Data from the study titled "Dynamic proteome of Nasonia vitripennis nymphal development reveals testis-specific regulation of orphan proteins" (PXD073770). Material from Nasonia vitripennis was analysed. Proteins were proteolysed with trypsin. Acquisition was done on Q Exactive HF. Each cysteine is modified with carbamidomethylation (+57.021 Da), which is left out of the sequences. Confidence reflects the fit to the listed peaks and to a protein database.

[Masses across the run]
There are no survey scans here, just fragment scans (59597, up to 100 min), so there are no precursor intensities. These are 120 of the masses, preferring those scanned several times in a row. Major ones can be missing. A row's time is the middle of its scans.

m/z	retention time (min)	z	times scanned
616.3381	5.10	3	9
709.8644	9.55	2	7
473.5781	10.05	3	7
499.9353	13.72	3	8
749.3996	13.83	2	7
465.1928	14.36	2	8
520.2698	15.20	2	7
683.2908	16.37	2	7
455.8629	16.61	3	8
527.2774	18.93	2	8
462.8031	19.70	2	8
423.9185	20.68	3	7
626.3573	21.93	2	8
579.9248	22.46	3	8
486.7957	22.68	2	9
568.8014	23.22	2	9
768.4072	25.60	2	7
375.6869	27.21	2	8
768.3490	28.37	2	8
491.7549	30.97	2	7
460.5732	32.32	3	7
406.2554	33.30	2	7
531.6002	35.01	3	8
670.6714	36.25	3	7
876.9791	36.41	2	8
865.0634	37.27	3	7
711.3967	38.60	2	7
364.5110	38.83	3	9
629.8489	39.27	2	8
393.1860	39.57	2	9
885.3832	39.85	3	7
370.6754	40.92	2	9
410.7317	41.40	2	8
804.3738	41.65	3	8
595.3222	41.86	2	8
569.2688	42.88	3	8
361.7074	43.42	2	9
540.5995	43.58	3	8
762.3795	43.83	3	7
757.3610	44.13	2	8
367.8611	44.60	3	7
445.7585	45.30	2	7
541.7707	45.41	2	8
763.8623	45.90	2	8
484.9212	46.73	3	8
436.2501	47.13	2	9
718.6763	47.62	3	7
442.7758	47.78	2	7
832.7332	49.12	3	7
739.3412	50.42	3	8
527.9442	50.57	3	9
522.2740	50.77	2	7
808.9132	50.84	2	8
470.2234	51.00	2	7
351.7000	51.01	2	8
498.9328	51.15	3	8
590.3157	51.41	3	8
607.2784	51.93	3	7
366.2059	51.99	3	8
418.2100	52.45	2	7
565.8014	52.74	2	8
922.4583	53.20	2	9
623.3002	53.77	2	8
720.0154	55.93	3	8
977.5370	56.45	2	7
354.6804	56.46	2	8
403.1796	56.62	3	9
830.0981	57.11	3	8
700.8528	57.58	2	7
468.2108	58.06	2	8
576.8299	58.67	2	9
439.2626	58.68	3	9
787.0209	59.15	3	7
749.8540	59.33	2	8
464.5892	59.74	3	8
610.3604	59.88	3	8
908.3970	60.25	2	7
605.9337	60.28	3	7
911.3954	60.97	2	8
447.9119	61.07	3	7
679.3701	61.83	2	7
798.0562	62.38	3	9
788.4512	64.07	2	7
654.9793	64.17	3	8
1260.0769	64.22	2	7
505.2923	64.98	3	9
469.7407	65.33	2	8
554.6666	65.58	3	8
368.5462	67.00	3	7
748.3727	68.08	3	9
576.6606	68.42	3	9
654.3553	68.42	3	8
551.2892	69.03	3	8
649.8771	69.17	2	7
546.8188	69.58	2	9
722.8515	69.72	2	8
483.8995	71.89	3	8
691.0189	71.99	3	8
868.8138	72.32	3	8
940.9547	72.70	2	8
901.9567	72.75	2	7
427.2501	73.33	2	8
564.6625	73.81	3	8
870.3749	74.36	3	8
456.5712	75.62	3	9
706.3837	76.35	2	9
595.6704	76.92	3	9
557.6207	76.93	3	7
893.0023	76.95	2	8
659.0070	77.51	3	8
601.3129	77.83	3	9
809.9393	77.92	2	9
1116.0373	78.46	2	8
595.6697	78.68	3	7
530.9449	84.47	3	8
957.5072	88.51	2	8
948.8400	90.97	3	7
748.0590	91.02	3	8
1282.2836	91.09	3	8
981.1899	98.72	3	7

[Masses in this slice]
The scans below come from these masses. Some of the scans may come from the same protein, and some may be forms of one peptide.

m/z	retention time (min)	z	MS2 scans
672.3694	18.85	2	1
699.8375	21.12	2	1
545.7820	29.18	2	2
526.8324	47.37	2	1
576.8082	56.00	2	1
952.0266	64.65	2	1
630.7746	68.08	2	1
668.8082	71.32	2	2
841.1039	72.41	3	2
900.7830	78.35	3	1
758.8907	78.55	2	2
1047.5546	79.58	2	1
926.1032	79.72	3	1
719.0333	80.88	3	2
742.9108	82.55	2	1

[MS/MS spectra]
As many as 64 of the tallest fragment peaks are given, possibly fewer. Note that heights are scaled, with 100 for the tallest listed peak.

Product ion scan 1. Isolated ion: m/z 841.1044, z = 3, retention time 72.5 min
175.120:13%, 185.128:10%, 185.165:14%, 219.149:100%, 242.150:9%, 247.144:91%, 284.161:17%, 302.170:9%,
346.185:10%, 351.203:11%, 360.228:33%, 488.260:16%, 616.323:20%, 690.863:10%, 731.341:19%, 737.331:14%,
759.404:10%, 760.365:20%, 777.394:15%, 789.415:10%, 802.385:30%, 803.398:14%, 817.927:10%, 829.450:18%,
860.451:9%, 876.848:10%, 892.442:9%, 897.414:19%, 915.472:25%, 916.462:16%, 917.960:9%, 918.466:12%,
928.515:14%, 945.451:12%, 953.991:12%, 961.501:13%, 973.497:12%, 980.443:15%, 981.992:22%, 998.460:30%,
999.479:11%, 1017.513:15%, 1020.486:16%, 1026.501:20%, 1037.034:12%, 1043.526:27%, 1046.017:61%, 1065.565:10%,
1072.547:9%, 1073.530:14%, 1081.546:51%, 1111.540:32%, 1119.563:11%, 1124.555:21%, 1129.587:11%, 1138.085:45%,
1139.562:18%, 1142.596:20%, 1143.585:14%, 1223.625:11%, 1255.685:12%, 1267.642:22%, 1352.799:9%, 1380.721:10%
Assignments: y3 +FGK (351.20), y4 +H (488.26), y5 +Q (616.32), y6 +D (731.34), y7 +A (802.39), y8 +L (915.47), y9 +Q (1043.53), y10 +V (1142.60), y11 +L (1255.69), y14^2 +HNQ (817.93), y18^2 (981.99), y20^2 +GA (1046.02), y21^2 +A (1081.55), y22^2 +L (1138.09), b2 +FV (247.14), b3 +L (360.23), b17^2 (860.45), b20^2 +ADQ (1017.51), y9-NH3 (1026.50), y16-NH3^2 (916.46), y18-NH3^2 (973.50), y20-H2O^2 (1037.03), y21-H2O^2 (1072.55), y22-NH3^2 (1129.59), a2 (219.15), internal LA (185.13), internal QL (242.15)
Interpretation: FVLAGAGGVDHNQLVQLADQHFGK (near certain)
From: Mitochondrial-processing peptidase subunit beta (100115333, A0A7M6UG10)

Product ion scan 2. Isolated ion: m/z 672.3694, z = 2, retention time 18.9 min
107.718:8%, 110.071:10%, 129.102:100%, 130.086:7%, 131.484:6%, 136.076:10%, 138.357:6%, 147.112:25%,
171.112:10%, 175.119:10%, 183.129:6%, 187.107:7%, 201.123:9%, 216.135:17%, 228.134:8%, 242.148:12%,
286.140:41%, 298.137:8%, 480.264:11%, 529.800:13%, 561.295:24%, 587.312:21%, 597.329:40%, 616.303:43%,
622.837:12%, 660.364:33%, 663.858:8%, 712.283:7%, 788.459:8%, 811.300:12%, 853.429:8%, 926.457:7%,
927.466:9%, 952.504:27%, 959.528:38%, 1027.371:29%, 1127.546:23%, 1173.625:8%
Assignments: y1 +R (175.12), y5 (561.30), y6 +V (660.36), y7 +K (788.46), y9 +GN (959.53), y9^2 (480.26), y10^2 +V (529.80), y11 +D (1173.63), y11^2 (587.31), y12^2 +A (622.84), b2 +VA (171.11), b3 +D (286.14), precursor-NH3^2 (663.86)
Interpretation: VADVGNKVTSTPR (near certain)
From: Protein misato (100122457, A0A7M7G854)

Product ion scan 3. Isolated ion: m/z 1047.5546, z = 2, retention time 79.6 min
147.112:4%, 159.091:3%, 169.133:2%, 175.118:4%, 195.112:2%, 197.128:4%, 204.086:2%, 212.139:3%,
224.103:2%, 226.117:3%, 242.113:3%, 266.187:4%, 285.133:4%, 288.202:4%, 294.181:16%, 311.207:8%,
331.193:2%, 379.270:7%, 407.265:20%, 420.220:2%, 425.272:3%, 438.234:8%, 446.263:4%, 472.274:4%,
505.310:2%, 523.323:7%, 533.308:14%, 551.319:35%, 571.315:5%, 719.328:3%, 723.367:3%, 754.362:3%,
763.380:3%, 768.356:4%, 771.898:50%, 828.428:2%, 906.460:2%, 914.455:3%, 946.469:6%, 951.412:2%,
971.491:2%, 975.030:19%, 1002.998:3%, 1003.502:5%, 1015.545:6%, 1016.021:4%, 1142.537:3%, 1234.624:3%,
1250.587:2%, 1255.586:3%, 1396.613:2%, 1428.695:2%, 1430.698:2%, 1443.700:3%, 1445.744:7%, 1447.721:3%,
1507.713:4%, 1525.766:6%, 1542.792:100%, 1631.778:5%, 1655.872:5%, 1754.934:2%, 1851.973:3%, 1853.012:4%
Assignments: y1 +R (175.12), y2 +L (288.20), y7 (906.46), y10 +SQL (1234.62), y12 +PN (1445.74), y12^2 (723.37), y13 +P (1542.79), y13^2 (771.90), y14 +I (1655.87), y14^2 (828.43), y15 +V (1754.93), y16 +P (1851.97), y17^2 +P (975.03), b3 +GSP (242.11), b5 +PV (438.23), b6 +I (551.32), y12-NH3 (1428.70), y13-NH3 (1525.77), y13-NH3^2 (763.38), b3-H2O (224.10), b5-H2O (420.22), b6-H2O (533.31), a6 (523.32), internal PV-CO (169.13), internal PP (195.11), internal PV (197.13), internal PPV (294.18), internal PPVI (407.27)
Interpretation: GSPPVIPPNSQLNFEVELR via the M+1 peak (near certain)
From: FK506-binding protein (100116880, A0A7M7G7T9)

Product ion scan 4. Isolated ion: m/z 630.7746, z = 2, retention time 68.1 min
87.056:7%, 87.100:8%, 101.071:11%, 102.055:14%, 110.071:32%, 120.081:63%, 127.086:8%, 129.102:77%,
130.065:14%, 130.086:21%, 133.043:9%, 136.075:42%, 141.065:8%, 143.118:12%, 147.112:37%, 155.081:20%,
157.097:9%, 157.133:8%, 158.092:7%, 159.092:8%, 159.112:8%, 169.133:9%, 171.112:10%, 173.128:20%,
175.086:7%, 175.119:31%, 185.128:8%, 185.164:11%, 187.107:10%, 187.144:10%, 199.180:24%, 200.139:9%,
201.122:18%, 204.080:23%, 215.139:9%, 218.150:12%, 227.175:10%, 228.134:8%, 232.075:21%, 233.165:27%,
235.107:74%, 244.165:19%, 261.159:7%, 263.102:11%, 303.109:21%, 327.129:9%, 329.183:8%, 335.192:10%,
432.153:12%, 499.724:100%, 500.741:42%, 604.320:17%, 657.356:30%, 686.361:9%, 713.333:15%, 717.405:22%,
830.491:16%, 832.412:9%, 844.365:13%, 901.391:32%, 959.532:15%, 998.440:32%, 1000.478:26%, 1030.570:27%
Assignments: y1 +K (147.11), y3 +ST (335.19), y6 +CFA (713.33), y7 +M (844.37), y8 +G (901.39), y9 +P (998.44), y9^2 (499.72), b2 +DF (263.10), y1-H2O (129.10), y1-NH3 (130.09), a2 (235.11), immonium F (120.08), immonium C(cam) (133.04)
Interpretation: DFPGMCFASTK (near certain)
From: Single domain-containing protein (100113619, A0A7M7G4M6)

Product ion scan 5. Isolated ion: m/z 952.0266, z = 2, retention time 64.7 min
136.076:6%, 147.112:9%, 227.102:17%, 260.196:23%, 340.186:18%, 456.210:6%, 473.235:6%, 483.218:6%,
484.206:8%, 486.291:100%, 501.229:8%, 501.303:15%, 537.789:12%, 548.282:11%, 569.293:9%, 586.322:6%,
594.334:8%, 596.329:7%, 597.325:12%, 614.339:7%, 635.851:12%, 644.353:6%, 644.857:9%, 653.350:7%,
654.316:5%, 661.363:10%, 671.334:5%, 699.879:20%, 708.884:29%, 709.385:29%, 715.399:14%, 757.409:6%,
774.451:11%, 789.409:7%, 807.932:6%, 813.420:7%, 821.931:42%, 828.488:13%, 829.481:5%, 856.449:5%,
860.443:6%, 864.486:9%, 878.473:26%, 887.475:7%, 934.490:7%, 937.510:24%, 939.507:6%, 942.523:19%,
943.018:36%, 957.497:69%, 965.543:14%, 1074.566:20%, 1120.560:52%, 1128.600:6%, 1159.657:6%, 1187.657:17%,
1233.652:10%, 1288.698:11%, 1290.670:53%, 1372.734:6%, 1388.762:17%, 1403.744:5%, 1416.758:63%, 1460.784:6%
Assignments: nothing assigned
Interpretation: unidentified
Several fragments fit a peptide of similar m/z: RVYEILYHLTQPEIK, 2+, precursor 951.53. Ions: y1 (147.11), y2 (260.20), y4 (486.29), b4 (548.28), b5 (661.36), y6 (715.40), b6 (774.45), y7 (828.49), b7 (937.51), y8 (965.54), y9 (1128.60), b9 (1187.66), b10 (1288.70), b11 (1416.76)

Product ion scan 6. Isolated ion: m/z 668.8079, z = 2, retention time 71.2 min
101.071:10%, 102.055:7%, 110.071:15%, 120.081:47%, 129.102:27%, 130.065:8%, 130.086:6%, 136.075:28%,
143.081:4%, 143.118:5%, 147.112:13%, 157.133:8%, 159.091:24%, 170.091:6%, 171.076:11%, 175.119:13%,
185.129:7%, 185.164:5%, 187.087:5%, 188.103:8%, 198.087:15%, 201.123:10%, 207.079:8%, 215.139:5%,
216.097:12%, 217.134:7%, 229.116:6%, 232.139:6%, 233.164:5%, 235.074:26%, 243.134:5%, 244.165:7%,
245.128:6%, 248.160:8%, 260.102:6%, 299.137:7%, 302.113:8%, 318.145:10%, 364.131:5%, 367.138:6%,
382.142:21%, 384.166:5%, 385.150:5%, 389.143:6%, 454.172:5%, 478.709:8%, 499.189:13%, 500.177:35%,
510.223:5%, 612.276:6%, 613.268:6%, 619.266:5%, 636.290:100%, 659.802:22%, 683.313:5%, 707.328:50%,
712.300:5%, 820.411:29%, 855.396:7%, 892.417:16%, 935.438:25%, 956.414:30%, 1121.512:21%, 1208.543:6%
Assignments: y1 +R (175.12), y2 +G (232.14), y5 +PFC (636.29), y6 +A (707.33), y7 +L (820.41), y8 +D (935.44), y9 +W (1121.51), y10 +S (1208.54), b2 +QS (216.10), y5-NH3 (619.27), b2-H2O (198.09), b3-H2O (384.17), b3-NH3 (385.15), b4-H2O (499.19), b4-NH3 (500.18), b5-H2O (612.28), b6-H2O (683.31), a1 (101.07), a2 (188.10), precursor-H2O^2 (659.80), internal LA-CO (157.13), internal LA (185.13), internal DL-CO (201.12), internal PF-CO (217.13), internal DL (229.12), internal PF (245.13), internal WD (302.11), internal SWD (389.14), immonium F (120.08), immonium W (159.09)
Interpretation: QSWDLAPFCGR (near certain)
From: Single domain-containing protein (100113619, A0A7M7G4M6)

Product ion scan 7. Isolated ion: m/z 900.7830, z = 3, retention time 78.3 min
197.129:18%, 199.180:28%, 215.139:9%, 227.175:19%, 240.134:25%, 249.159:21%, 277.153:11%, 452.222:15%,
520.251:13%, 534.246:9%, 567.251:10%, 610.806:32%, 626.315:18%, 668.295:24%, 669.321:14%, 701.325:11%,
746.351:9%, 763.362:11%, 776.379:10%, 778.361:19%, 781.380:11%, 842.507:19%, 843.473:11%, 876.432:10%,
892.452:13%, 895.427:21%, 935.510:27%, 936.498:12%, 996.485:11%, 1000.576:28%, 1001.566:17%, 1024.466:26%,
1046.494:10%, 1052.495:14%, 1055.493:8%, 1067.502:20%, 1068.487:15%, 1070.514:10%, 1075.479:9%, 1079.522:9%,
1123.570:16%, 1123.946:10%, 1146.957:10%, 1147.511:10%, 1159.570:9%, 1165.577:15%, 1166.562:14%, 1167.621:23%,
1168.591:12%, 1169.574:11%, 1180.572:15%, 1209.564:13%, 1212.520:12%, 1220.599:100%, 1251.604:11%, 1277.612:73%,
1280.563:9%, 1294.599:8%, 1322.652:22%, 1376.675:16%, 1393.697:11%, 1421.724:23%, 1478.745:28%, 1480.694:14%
Assignments: y3 +YNR (452.22), y4 +D (567.25), y5 +T (668.30), y6 +L (781.38), y7 +N (895.43), y8 +E (1024.47), y10 +PV (1220.60), y10^2 (610.81), y11 +G (1277.61), y12 +V (1376.68), b2 +YI (277.15), b8 (1067.50), b8^2 (534.25), b9 +I (1180.57), b10 +A (1251.60), b10^2 (626.32), b11 +A (1322.65), b12 +V (1421.72), b13 +G (1478.75), y6-H2O (763.36), a2 (249.16), internal PV (197.13), internal LT (215.14)
Interpretation: YIYDRCPVIAAVGPVENLTDYNR via the M+2 peak (near certain)
From: Mitochondrial-processing peptidase subunit beta (100115333, A0A7M6UG10)

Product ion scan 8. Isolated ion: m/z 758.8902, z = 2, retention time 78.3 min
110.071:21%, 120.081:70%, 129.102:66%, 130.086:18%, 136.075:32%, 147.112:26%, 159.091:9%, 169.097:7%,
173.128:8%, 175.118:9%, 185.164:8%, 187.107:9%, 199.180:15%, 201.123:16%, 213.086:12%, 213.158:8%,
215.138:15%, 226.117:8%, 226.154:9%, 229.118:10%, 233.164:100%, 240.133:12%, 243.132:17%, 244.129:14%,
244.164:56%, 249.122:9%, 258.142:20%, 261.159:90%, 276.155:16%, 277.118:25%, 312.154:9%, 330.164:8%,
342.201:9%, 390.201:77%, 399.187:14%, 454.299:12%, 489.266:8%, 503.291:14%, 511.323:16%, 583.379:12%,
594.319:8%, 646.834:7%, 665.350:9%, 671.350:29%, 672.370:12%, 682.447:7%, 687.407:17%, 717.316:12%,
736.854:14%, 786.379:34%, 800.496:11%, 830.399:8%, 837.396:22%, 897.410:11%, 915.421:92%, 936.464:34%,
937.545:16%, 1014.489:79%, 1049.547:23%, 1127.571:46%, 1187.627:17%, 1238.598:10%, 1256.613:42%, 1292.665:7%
Assignments: y1 +K (147.11), y2 +P (244.16), y4 +PL (454.30), y5 +G (511.32), y6 +C (671.35), y7 +D (786.38), y8 +E (915.42), y9 +V (1014.49), y10 +L (1127.57), y11 +E (1256.61), b2 +LF (261.16), b3 +E (390.20), y1-H2O (129.10), y1-NH3 (130.09), y2-H2O (226.15), y8-H2O (897.41), y11-H2O (1238.60), a2 (233.16), internal LV-CO (185.16), internal VE-CO (201.12), internal LV (213.16), internal EL-CO (215.14), internal VE (229.12), internal EL (243.13), internal FE-CO (249.12), internal FE (277.12), internal ELV (342.20), internal FELV (489.27), immonium F (120.08)
Interpretation: LFELVEDCGPLPK (near certain)
From: Single domain-containing protein (100113619, A0A7M7G4M6)

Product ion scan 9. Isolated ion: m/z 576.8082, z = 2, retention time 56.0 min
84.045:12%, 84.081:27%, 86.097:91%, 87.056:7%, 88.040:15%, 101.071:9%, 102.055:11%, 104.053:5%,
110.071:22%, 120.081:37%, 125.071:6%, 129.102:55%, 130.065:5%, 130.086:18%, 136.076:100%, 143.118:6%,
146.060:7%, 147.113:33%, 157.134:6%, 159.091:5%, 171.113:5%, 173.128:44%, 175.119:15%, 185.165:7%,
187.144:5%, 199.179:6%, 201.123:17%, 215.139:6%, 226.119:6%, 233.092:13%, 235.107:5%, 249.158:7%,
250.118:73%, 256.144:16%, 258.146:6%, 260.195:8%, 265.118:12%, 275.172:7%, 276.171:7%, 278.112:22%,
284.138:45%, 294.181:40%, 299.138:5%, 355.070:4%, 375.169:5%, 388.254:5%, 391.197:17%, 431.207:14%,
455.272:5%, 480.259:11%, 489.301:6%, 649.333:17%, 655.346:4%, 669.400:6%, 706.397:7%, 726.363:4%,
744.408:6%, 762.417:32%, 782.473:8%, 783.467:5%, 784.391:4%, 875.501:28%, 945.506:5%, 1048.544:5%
Assignments: y1 +K (147.11), y2 +Q (275.17), y3 +L (388.25), y4 +T (489.30), y5 +C (649.33), y6 +L (762.42), y7 +L (875.50), b2 +NY (278.11), b3 +L (391.20), y1-H2O (129.10), y1-NH3 (130.09), y2-NH3 (258.15), y6-H2O (744.41), a1 (87.06), a2 (250.12), internal TL-CO (187.14), internal TL (215.14), internal LCT (375.17), immonium Q-NH3 (84.05), immonium K-NH3 (84.08), immonium L/I (86.10), immonium Q (101.07), immonium Y (136.08)
Interpretation: NYLLCTLQK (near certain)
From: FK506-binding protein (100116880, A0A7M7G7T9)

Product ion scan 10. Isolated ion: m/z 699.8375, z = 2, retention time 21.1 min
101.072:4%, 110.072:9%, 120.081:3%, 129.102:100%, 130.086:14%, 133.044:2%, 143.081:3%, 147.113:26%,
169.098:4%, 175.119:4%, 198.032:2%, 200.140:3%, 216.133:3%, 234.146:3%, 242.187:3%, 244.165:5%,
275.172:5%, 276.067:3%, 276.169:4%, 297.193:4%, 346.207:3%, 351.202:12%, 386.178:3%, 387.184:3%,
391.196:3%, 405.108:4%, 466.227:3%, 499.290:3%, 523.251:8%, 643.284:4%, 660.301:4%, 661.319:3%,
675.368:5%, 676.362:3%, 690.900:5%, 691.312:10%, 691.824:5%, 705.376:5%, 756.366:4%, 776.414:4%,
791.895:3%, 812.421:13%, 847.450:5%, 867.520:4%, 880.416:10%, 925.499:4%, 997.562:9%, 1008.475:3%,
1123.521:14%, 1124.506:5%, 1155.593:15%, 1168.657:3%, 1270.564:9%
Assignments: y1 +K (147.11), y3 +GF (351.20), y4 +D (466.23), y5 +G (523.25), y8 +TQQ (880.42), y9 +Q (1008.48), y11 +FD (1270.56), b2 +KF (276.17), b3 +D (391.20), y1-H2O (129.10), y1-NH3 (130.09), precursor-NH3^2 (691.31), immonium Q (101.07), immonium F (120.08)
Interpretation: KFDQTQQGDGFK (near certain)
From: FK506-binding protein (100116880, A0A7M7G7T9)
Another precursor seems to contribute: CDEM(ox)AASATEAVK, 2+, precursor 699.80. Ions: b3 (405.11), y7 (705.38), y8 (776.41), y9 (847.45)

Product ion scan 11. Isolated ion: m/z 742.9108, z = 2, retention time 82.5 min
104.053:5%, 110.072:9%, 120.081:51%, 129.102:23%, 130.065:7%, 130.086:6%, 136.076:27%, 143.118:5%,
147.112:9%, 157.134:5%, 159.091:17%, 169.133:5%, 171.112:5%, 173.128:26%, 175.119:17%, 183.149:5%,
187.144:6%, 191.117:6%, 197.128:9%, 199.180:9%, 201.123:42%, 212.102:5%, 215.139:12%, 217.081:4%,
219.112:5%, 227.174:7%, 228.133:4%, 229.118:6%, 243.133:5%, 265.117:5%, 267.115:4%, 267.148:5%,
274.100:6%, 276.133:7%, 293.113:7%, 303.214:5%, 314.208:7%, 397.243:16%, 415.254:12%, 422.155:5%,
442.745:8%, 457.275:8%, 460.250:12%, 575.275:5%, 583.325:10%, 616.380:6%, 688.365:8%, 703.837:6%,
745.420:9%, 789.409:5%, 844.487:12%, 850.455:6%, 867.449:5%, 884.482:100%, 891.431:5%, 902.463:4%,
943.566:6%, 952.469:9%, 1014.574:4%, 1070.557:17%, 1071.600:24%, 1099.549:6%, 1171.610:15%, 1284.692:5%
Assignments: y1 +R (175.12), y4 +STP (460.25), y5 +D (575.28), y6 +L (688.37), y8 +PV (884.48), y8^2 (442.75), y9 +W (1070.56), y10 +T (1171.61), y11 +L (1284.69), b2 +SI (201.12), b3 +L (314.21), b4 +T (415.25), y8-NH3 (867.45), b4-H2O (397.24), b5-H2O (583.33), a2 (173.13), internal PV-CO (169.13), internal LT-CO (187.14), internal PV (197.13), internal IL-CO (199.18), internal LT (215.14), internal IL (227.17), internal LD (229.12), immonium W (159.09)
Interpretation: SILTWPVLDSTPR (near certain)
From: Protein misato (100122457, A0A7M7G854)

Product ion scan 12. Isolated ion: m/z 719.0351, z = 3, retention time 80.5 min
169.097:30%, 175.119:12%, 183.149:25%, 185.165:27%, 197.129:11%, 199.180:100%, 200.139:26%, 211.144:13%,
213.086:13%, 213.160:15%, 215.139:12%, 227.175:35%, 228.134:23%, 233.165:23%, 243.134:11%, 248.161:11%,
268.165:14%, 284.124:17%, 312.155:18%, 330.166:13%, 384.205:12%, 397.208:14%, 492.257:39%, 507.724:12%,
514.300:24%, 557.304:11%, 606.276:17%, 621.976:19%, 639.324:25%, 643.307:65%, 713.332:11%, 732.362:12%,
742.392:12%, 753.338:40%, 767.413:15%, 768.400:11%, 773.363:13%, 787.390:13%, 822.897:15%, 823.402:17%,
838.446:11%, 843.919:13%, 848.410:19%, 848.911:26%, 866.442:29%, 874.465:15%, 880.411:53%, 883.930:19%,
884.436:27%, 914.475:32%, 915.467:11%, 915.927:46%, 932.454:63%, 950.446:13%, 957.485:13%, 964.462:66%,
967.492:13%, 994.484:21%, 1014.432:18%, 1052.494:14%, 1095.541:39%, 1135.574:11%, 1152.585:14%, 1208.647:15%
Assignments: y2 +TK (248.16), y6 (713.33), y9 +PGM(ox) (1014.43), y9^2 (507.72), y13^2 (773.36), y14^2 +V (822.90), y15^2 +D (880.41), y16^2 +A (915.93), y17^2 +P (964.46), y17^3 (643.31), b2 +LI (227.18), y9-CH4SO (950.45), y15-CH4SO^2 (848.41), y16-CH4SO^2 (883.93), y17-CH4SO^2 (932.45), a2 (199.18), internal PAD (284.12), internal IPAD (397.21), y14^2 iso1 (823.40), y15-CH4SO^2 iso1 (848.91), y16-CH4SO^2 iso1 (884.44)
Interpretation: LIPADVLRDFPGM(ox)CFASTK via the M+1 peak (very likely) / LIPADVLRDFP(ox)GMCFASTK via the M+1 peak (long shot)
From: Single domain-containing protein (100113619, A0A7M7G4M6)

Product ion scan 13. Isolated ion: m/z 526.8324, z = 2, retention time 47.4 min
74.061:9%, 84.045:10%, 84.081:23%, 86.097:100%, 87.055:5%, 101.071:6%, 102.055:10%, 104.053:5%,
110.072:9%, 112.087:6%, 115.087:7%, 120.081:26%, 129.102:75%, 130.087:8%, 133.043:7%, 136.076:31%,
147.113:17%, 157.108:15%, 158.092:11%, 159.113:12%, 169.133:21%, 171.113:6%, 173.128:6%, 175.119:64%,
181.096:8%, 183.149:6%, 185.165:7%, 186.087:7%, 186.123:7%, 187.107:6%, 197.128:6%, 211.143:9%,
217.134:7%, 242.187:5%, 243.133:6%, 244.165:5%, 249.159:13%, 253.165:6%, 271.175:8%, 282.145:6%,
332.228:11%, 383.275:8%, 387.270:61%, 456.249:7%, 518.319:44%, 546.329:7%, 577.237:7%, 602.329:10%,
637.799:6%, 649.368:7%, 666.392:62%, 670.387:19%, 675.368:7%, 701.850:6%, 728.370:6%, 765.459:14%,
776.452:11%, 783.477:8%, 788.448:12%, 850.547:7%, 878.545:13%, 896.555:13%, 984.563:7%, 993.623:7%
Assignments: y1 +R (175.12), y3 +VL (387.27), y6 +PAD (670.39), y7 +I (783.48), y8 +L (896.56), b3 +RLI (383.28), b6 +PAD (666.39), b7 +V (765.46), b8 +L (878.55), y1-H2O (157.11), y1-NH3 (158.09), y2-NH3 (271.18), b2-NH3 (253.17), b6-NH3 (649.37), a8 (850.55), precursor-NH3^2 (518.32), internal IP-CO (183.15), internal IP (211.14), immonium L/I (86.10), immonium R-NH3 (112.09)
Interpretation: RLIPADVLR (near certain)
From: Single domain-containing protein (100113619, A0A7M7G4M6)

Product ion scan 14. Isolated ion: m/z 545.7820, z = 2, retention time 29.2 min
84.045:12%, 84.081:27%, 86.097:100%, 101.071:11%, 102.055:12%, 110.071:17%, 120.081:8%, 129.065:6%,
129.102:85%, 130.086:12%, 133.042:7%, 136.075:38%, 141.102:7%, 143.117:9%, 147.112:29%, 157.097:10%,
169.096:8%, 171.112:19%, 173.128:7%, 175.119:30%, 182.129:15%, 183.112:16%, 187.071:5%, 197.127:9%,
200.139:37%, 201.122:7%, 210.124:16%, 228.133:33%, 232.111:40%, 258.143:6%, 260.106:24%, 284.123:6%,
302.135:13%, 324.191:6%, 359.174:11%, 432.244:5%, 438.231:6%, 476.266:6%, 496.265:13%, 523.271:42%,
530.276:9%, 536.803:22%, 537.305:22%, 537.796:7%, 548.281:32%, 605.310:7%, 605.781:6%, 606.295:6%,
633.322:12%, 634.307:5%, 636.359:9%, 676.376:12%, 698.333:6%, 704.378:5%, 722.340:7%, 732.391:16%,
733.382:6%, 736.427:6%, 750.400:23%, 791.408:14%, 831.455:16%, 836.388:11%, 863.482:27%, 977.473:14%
Assignments: y1 +K (147.11), y4 +TVE (476.27), y5 +E (605.31), y6 +V (704.38), y7 +S (791.41), y9 +GE (977.47), b2 +LG (171.11), y1-H2O (129.10), y1-NH3 (130.09), y2-H2O (258.14), b7-H2O (698.33), a2 (143.12), immonium E-H2O (84.05), immonium K-NH3 (84.08), immonium L/I (86.10), immonium E (102.06)
Interpretation: LGESVETVEK (very likely)
From: Sulfotransferase domain-containing protein (100116480, A0A7M7GCU1)

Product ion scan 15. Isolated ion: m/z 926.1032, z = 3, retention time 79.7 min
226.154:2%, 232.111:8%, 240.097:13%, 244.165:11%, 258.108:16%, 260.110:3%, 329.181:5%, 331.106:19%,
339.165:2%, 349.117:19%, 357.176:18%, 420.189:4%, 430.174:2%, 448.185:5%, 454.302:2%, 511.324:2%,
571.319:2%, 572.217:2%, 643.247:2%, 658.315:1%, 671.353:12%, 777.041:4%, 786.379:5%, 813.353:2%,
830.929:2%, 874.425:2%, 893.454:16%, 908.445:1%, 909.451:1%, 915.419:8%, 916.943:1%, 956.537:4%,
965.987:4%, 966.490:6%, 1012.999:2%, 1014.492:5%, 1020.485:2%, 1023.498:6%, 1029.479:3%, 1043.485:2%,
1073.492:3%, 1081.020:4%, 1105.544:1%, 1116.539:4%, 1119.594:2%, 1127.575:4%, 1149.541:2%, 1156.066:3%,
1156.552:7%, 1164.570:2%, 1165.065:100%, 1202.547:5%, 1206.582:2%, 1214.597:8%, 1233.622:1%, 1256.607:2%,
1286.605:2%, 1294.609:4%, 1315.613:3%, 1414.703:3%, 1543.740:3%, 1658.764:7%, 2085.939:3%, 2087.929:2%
Against scan 8, this peptide measures about 1259.52 Da heavier. Recurring here: that scan's y4, y5, y6, y7, y8, y9, y10 and y11.
Assignments: y2 +PK (244.17), y4 +PL (454.30), y5 +G (511.32), y6 +C (671.35), y7 +D (786.38), y8 +E (915.42), y9 +V (1014.49), y10 +L (1127.58), y11 +E (1256.61), y17^2 (965.99), y18^2 +D (1023.50), y19^2 +D (1081.02), y20^2 +A (1116.54), y21^2 +P (1165.07), y22^2 +V (1214.60), y23^2 +C (1294.61), b3 +STC (349.12), b4 +V (448.19), y2-H2O (226.15), y21-H2O^2 (1156.07), y21-NH3^2 (1156.55), b3-H2O (331.11), b4-H2O (430.17), b19-H2O (2087.93), a4 (420.19), y17^2 iso1 (966.49)
Interpretation: STCVPADDNSGRLFELVEDCGPLPK (near certain)
From: Single domain-containing protein (100113619, A0A7M7G4M6)

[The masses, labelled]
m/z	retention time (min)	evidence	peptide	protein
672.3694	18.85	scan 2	VADVGNKVTSTPR	Protein misato (A0A7M7G854)
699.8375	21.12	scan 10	KFDQTQQGDGFK	FK506-binding protein (A0A7M7G7T9)
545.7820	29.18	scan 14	LGESVETVEK	Sulfotransferase domain-containing protein (A0A7M7GCU1)
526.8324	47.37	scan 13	RLIPADVLR	Single domain-containing protein (A0A7M7G4M6)
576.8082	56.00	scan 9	NYLLCTLQK	FK506-binding protein (A0A7M7G7T9)
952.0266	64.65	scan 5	unknown	-
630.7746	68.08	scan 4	DFPGMCFASTK	Single domain-containing protein (A0A7M7G4M6)
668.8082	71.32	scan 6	QSWDLAPFCGR	Single domain-containing protein (A0A7M7G4M6)
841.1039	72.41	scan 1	FVLAGAGGVDHNQLVQLADQHFGK	Mitochondrial-processing peptidase subunit beta (A0A7M6UG10)
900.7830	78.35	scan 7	YIYDRCPVIAAVGPVENLTDYNR via the M+2 peak	Mitochondrial-processing peptidase subunit beta (A0A7M6UG10)
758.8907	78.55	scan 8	LFELVEDCGPLPK	Single domain-containing protein (A0A7M7G4M6)
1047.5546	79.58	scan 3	GSPPVIPPNSQLNFEVELR via the M+1 peak	FK506-binding protein (A0A7M7G7T9)
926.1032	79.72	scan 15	STCVPADDNSGRLFELVEDCGPLPK	Single domain-containing protein (A0A7M7G4M6)
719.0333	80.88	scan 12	LIPADVLRDFPGM(ox)CFASTK via the M+1 peak (site uncertain)	Single domain-containing protein (A0A7M7G4M6)
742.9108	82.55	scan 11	SILTWPVLDSTPR	Protein misato (A0A7M7G854)

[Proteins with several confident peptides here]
- Scans 1 and 7: 2 peptides of Mitochondrial-processing peptidase subunit beta (100115333, A0A7M6UG10). These scans cover residues 226-249 and 445-467 of its 477 residues.
- Scans 2 and 11: 2 peptides of Protein misato (100122457, A0A7M7G854). These scans cover residues 48-60 and 229-241 of its 541 residues.
- Scans 3, 9 and 10: 3 peptides of FK506-binding protein (100116880, A0A7M7G7T9). These scans cover residues 48-56, 322-333 and 372-390 of its 393 residues.
- Scans 4, 6, 8, 12, 13 and 15: 6 peptides of Single domain-containing protein (100113619, A0A7M7G4M6). These scans cover residues 34-53 and 61-96 of its 158 residues.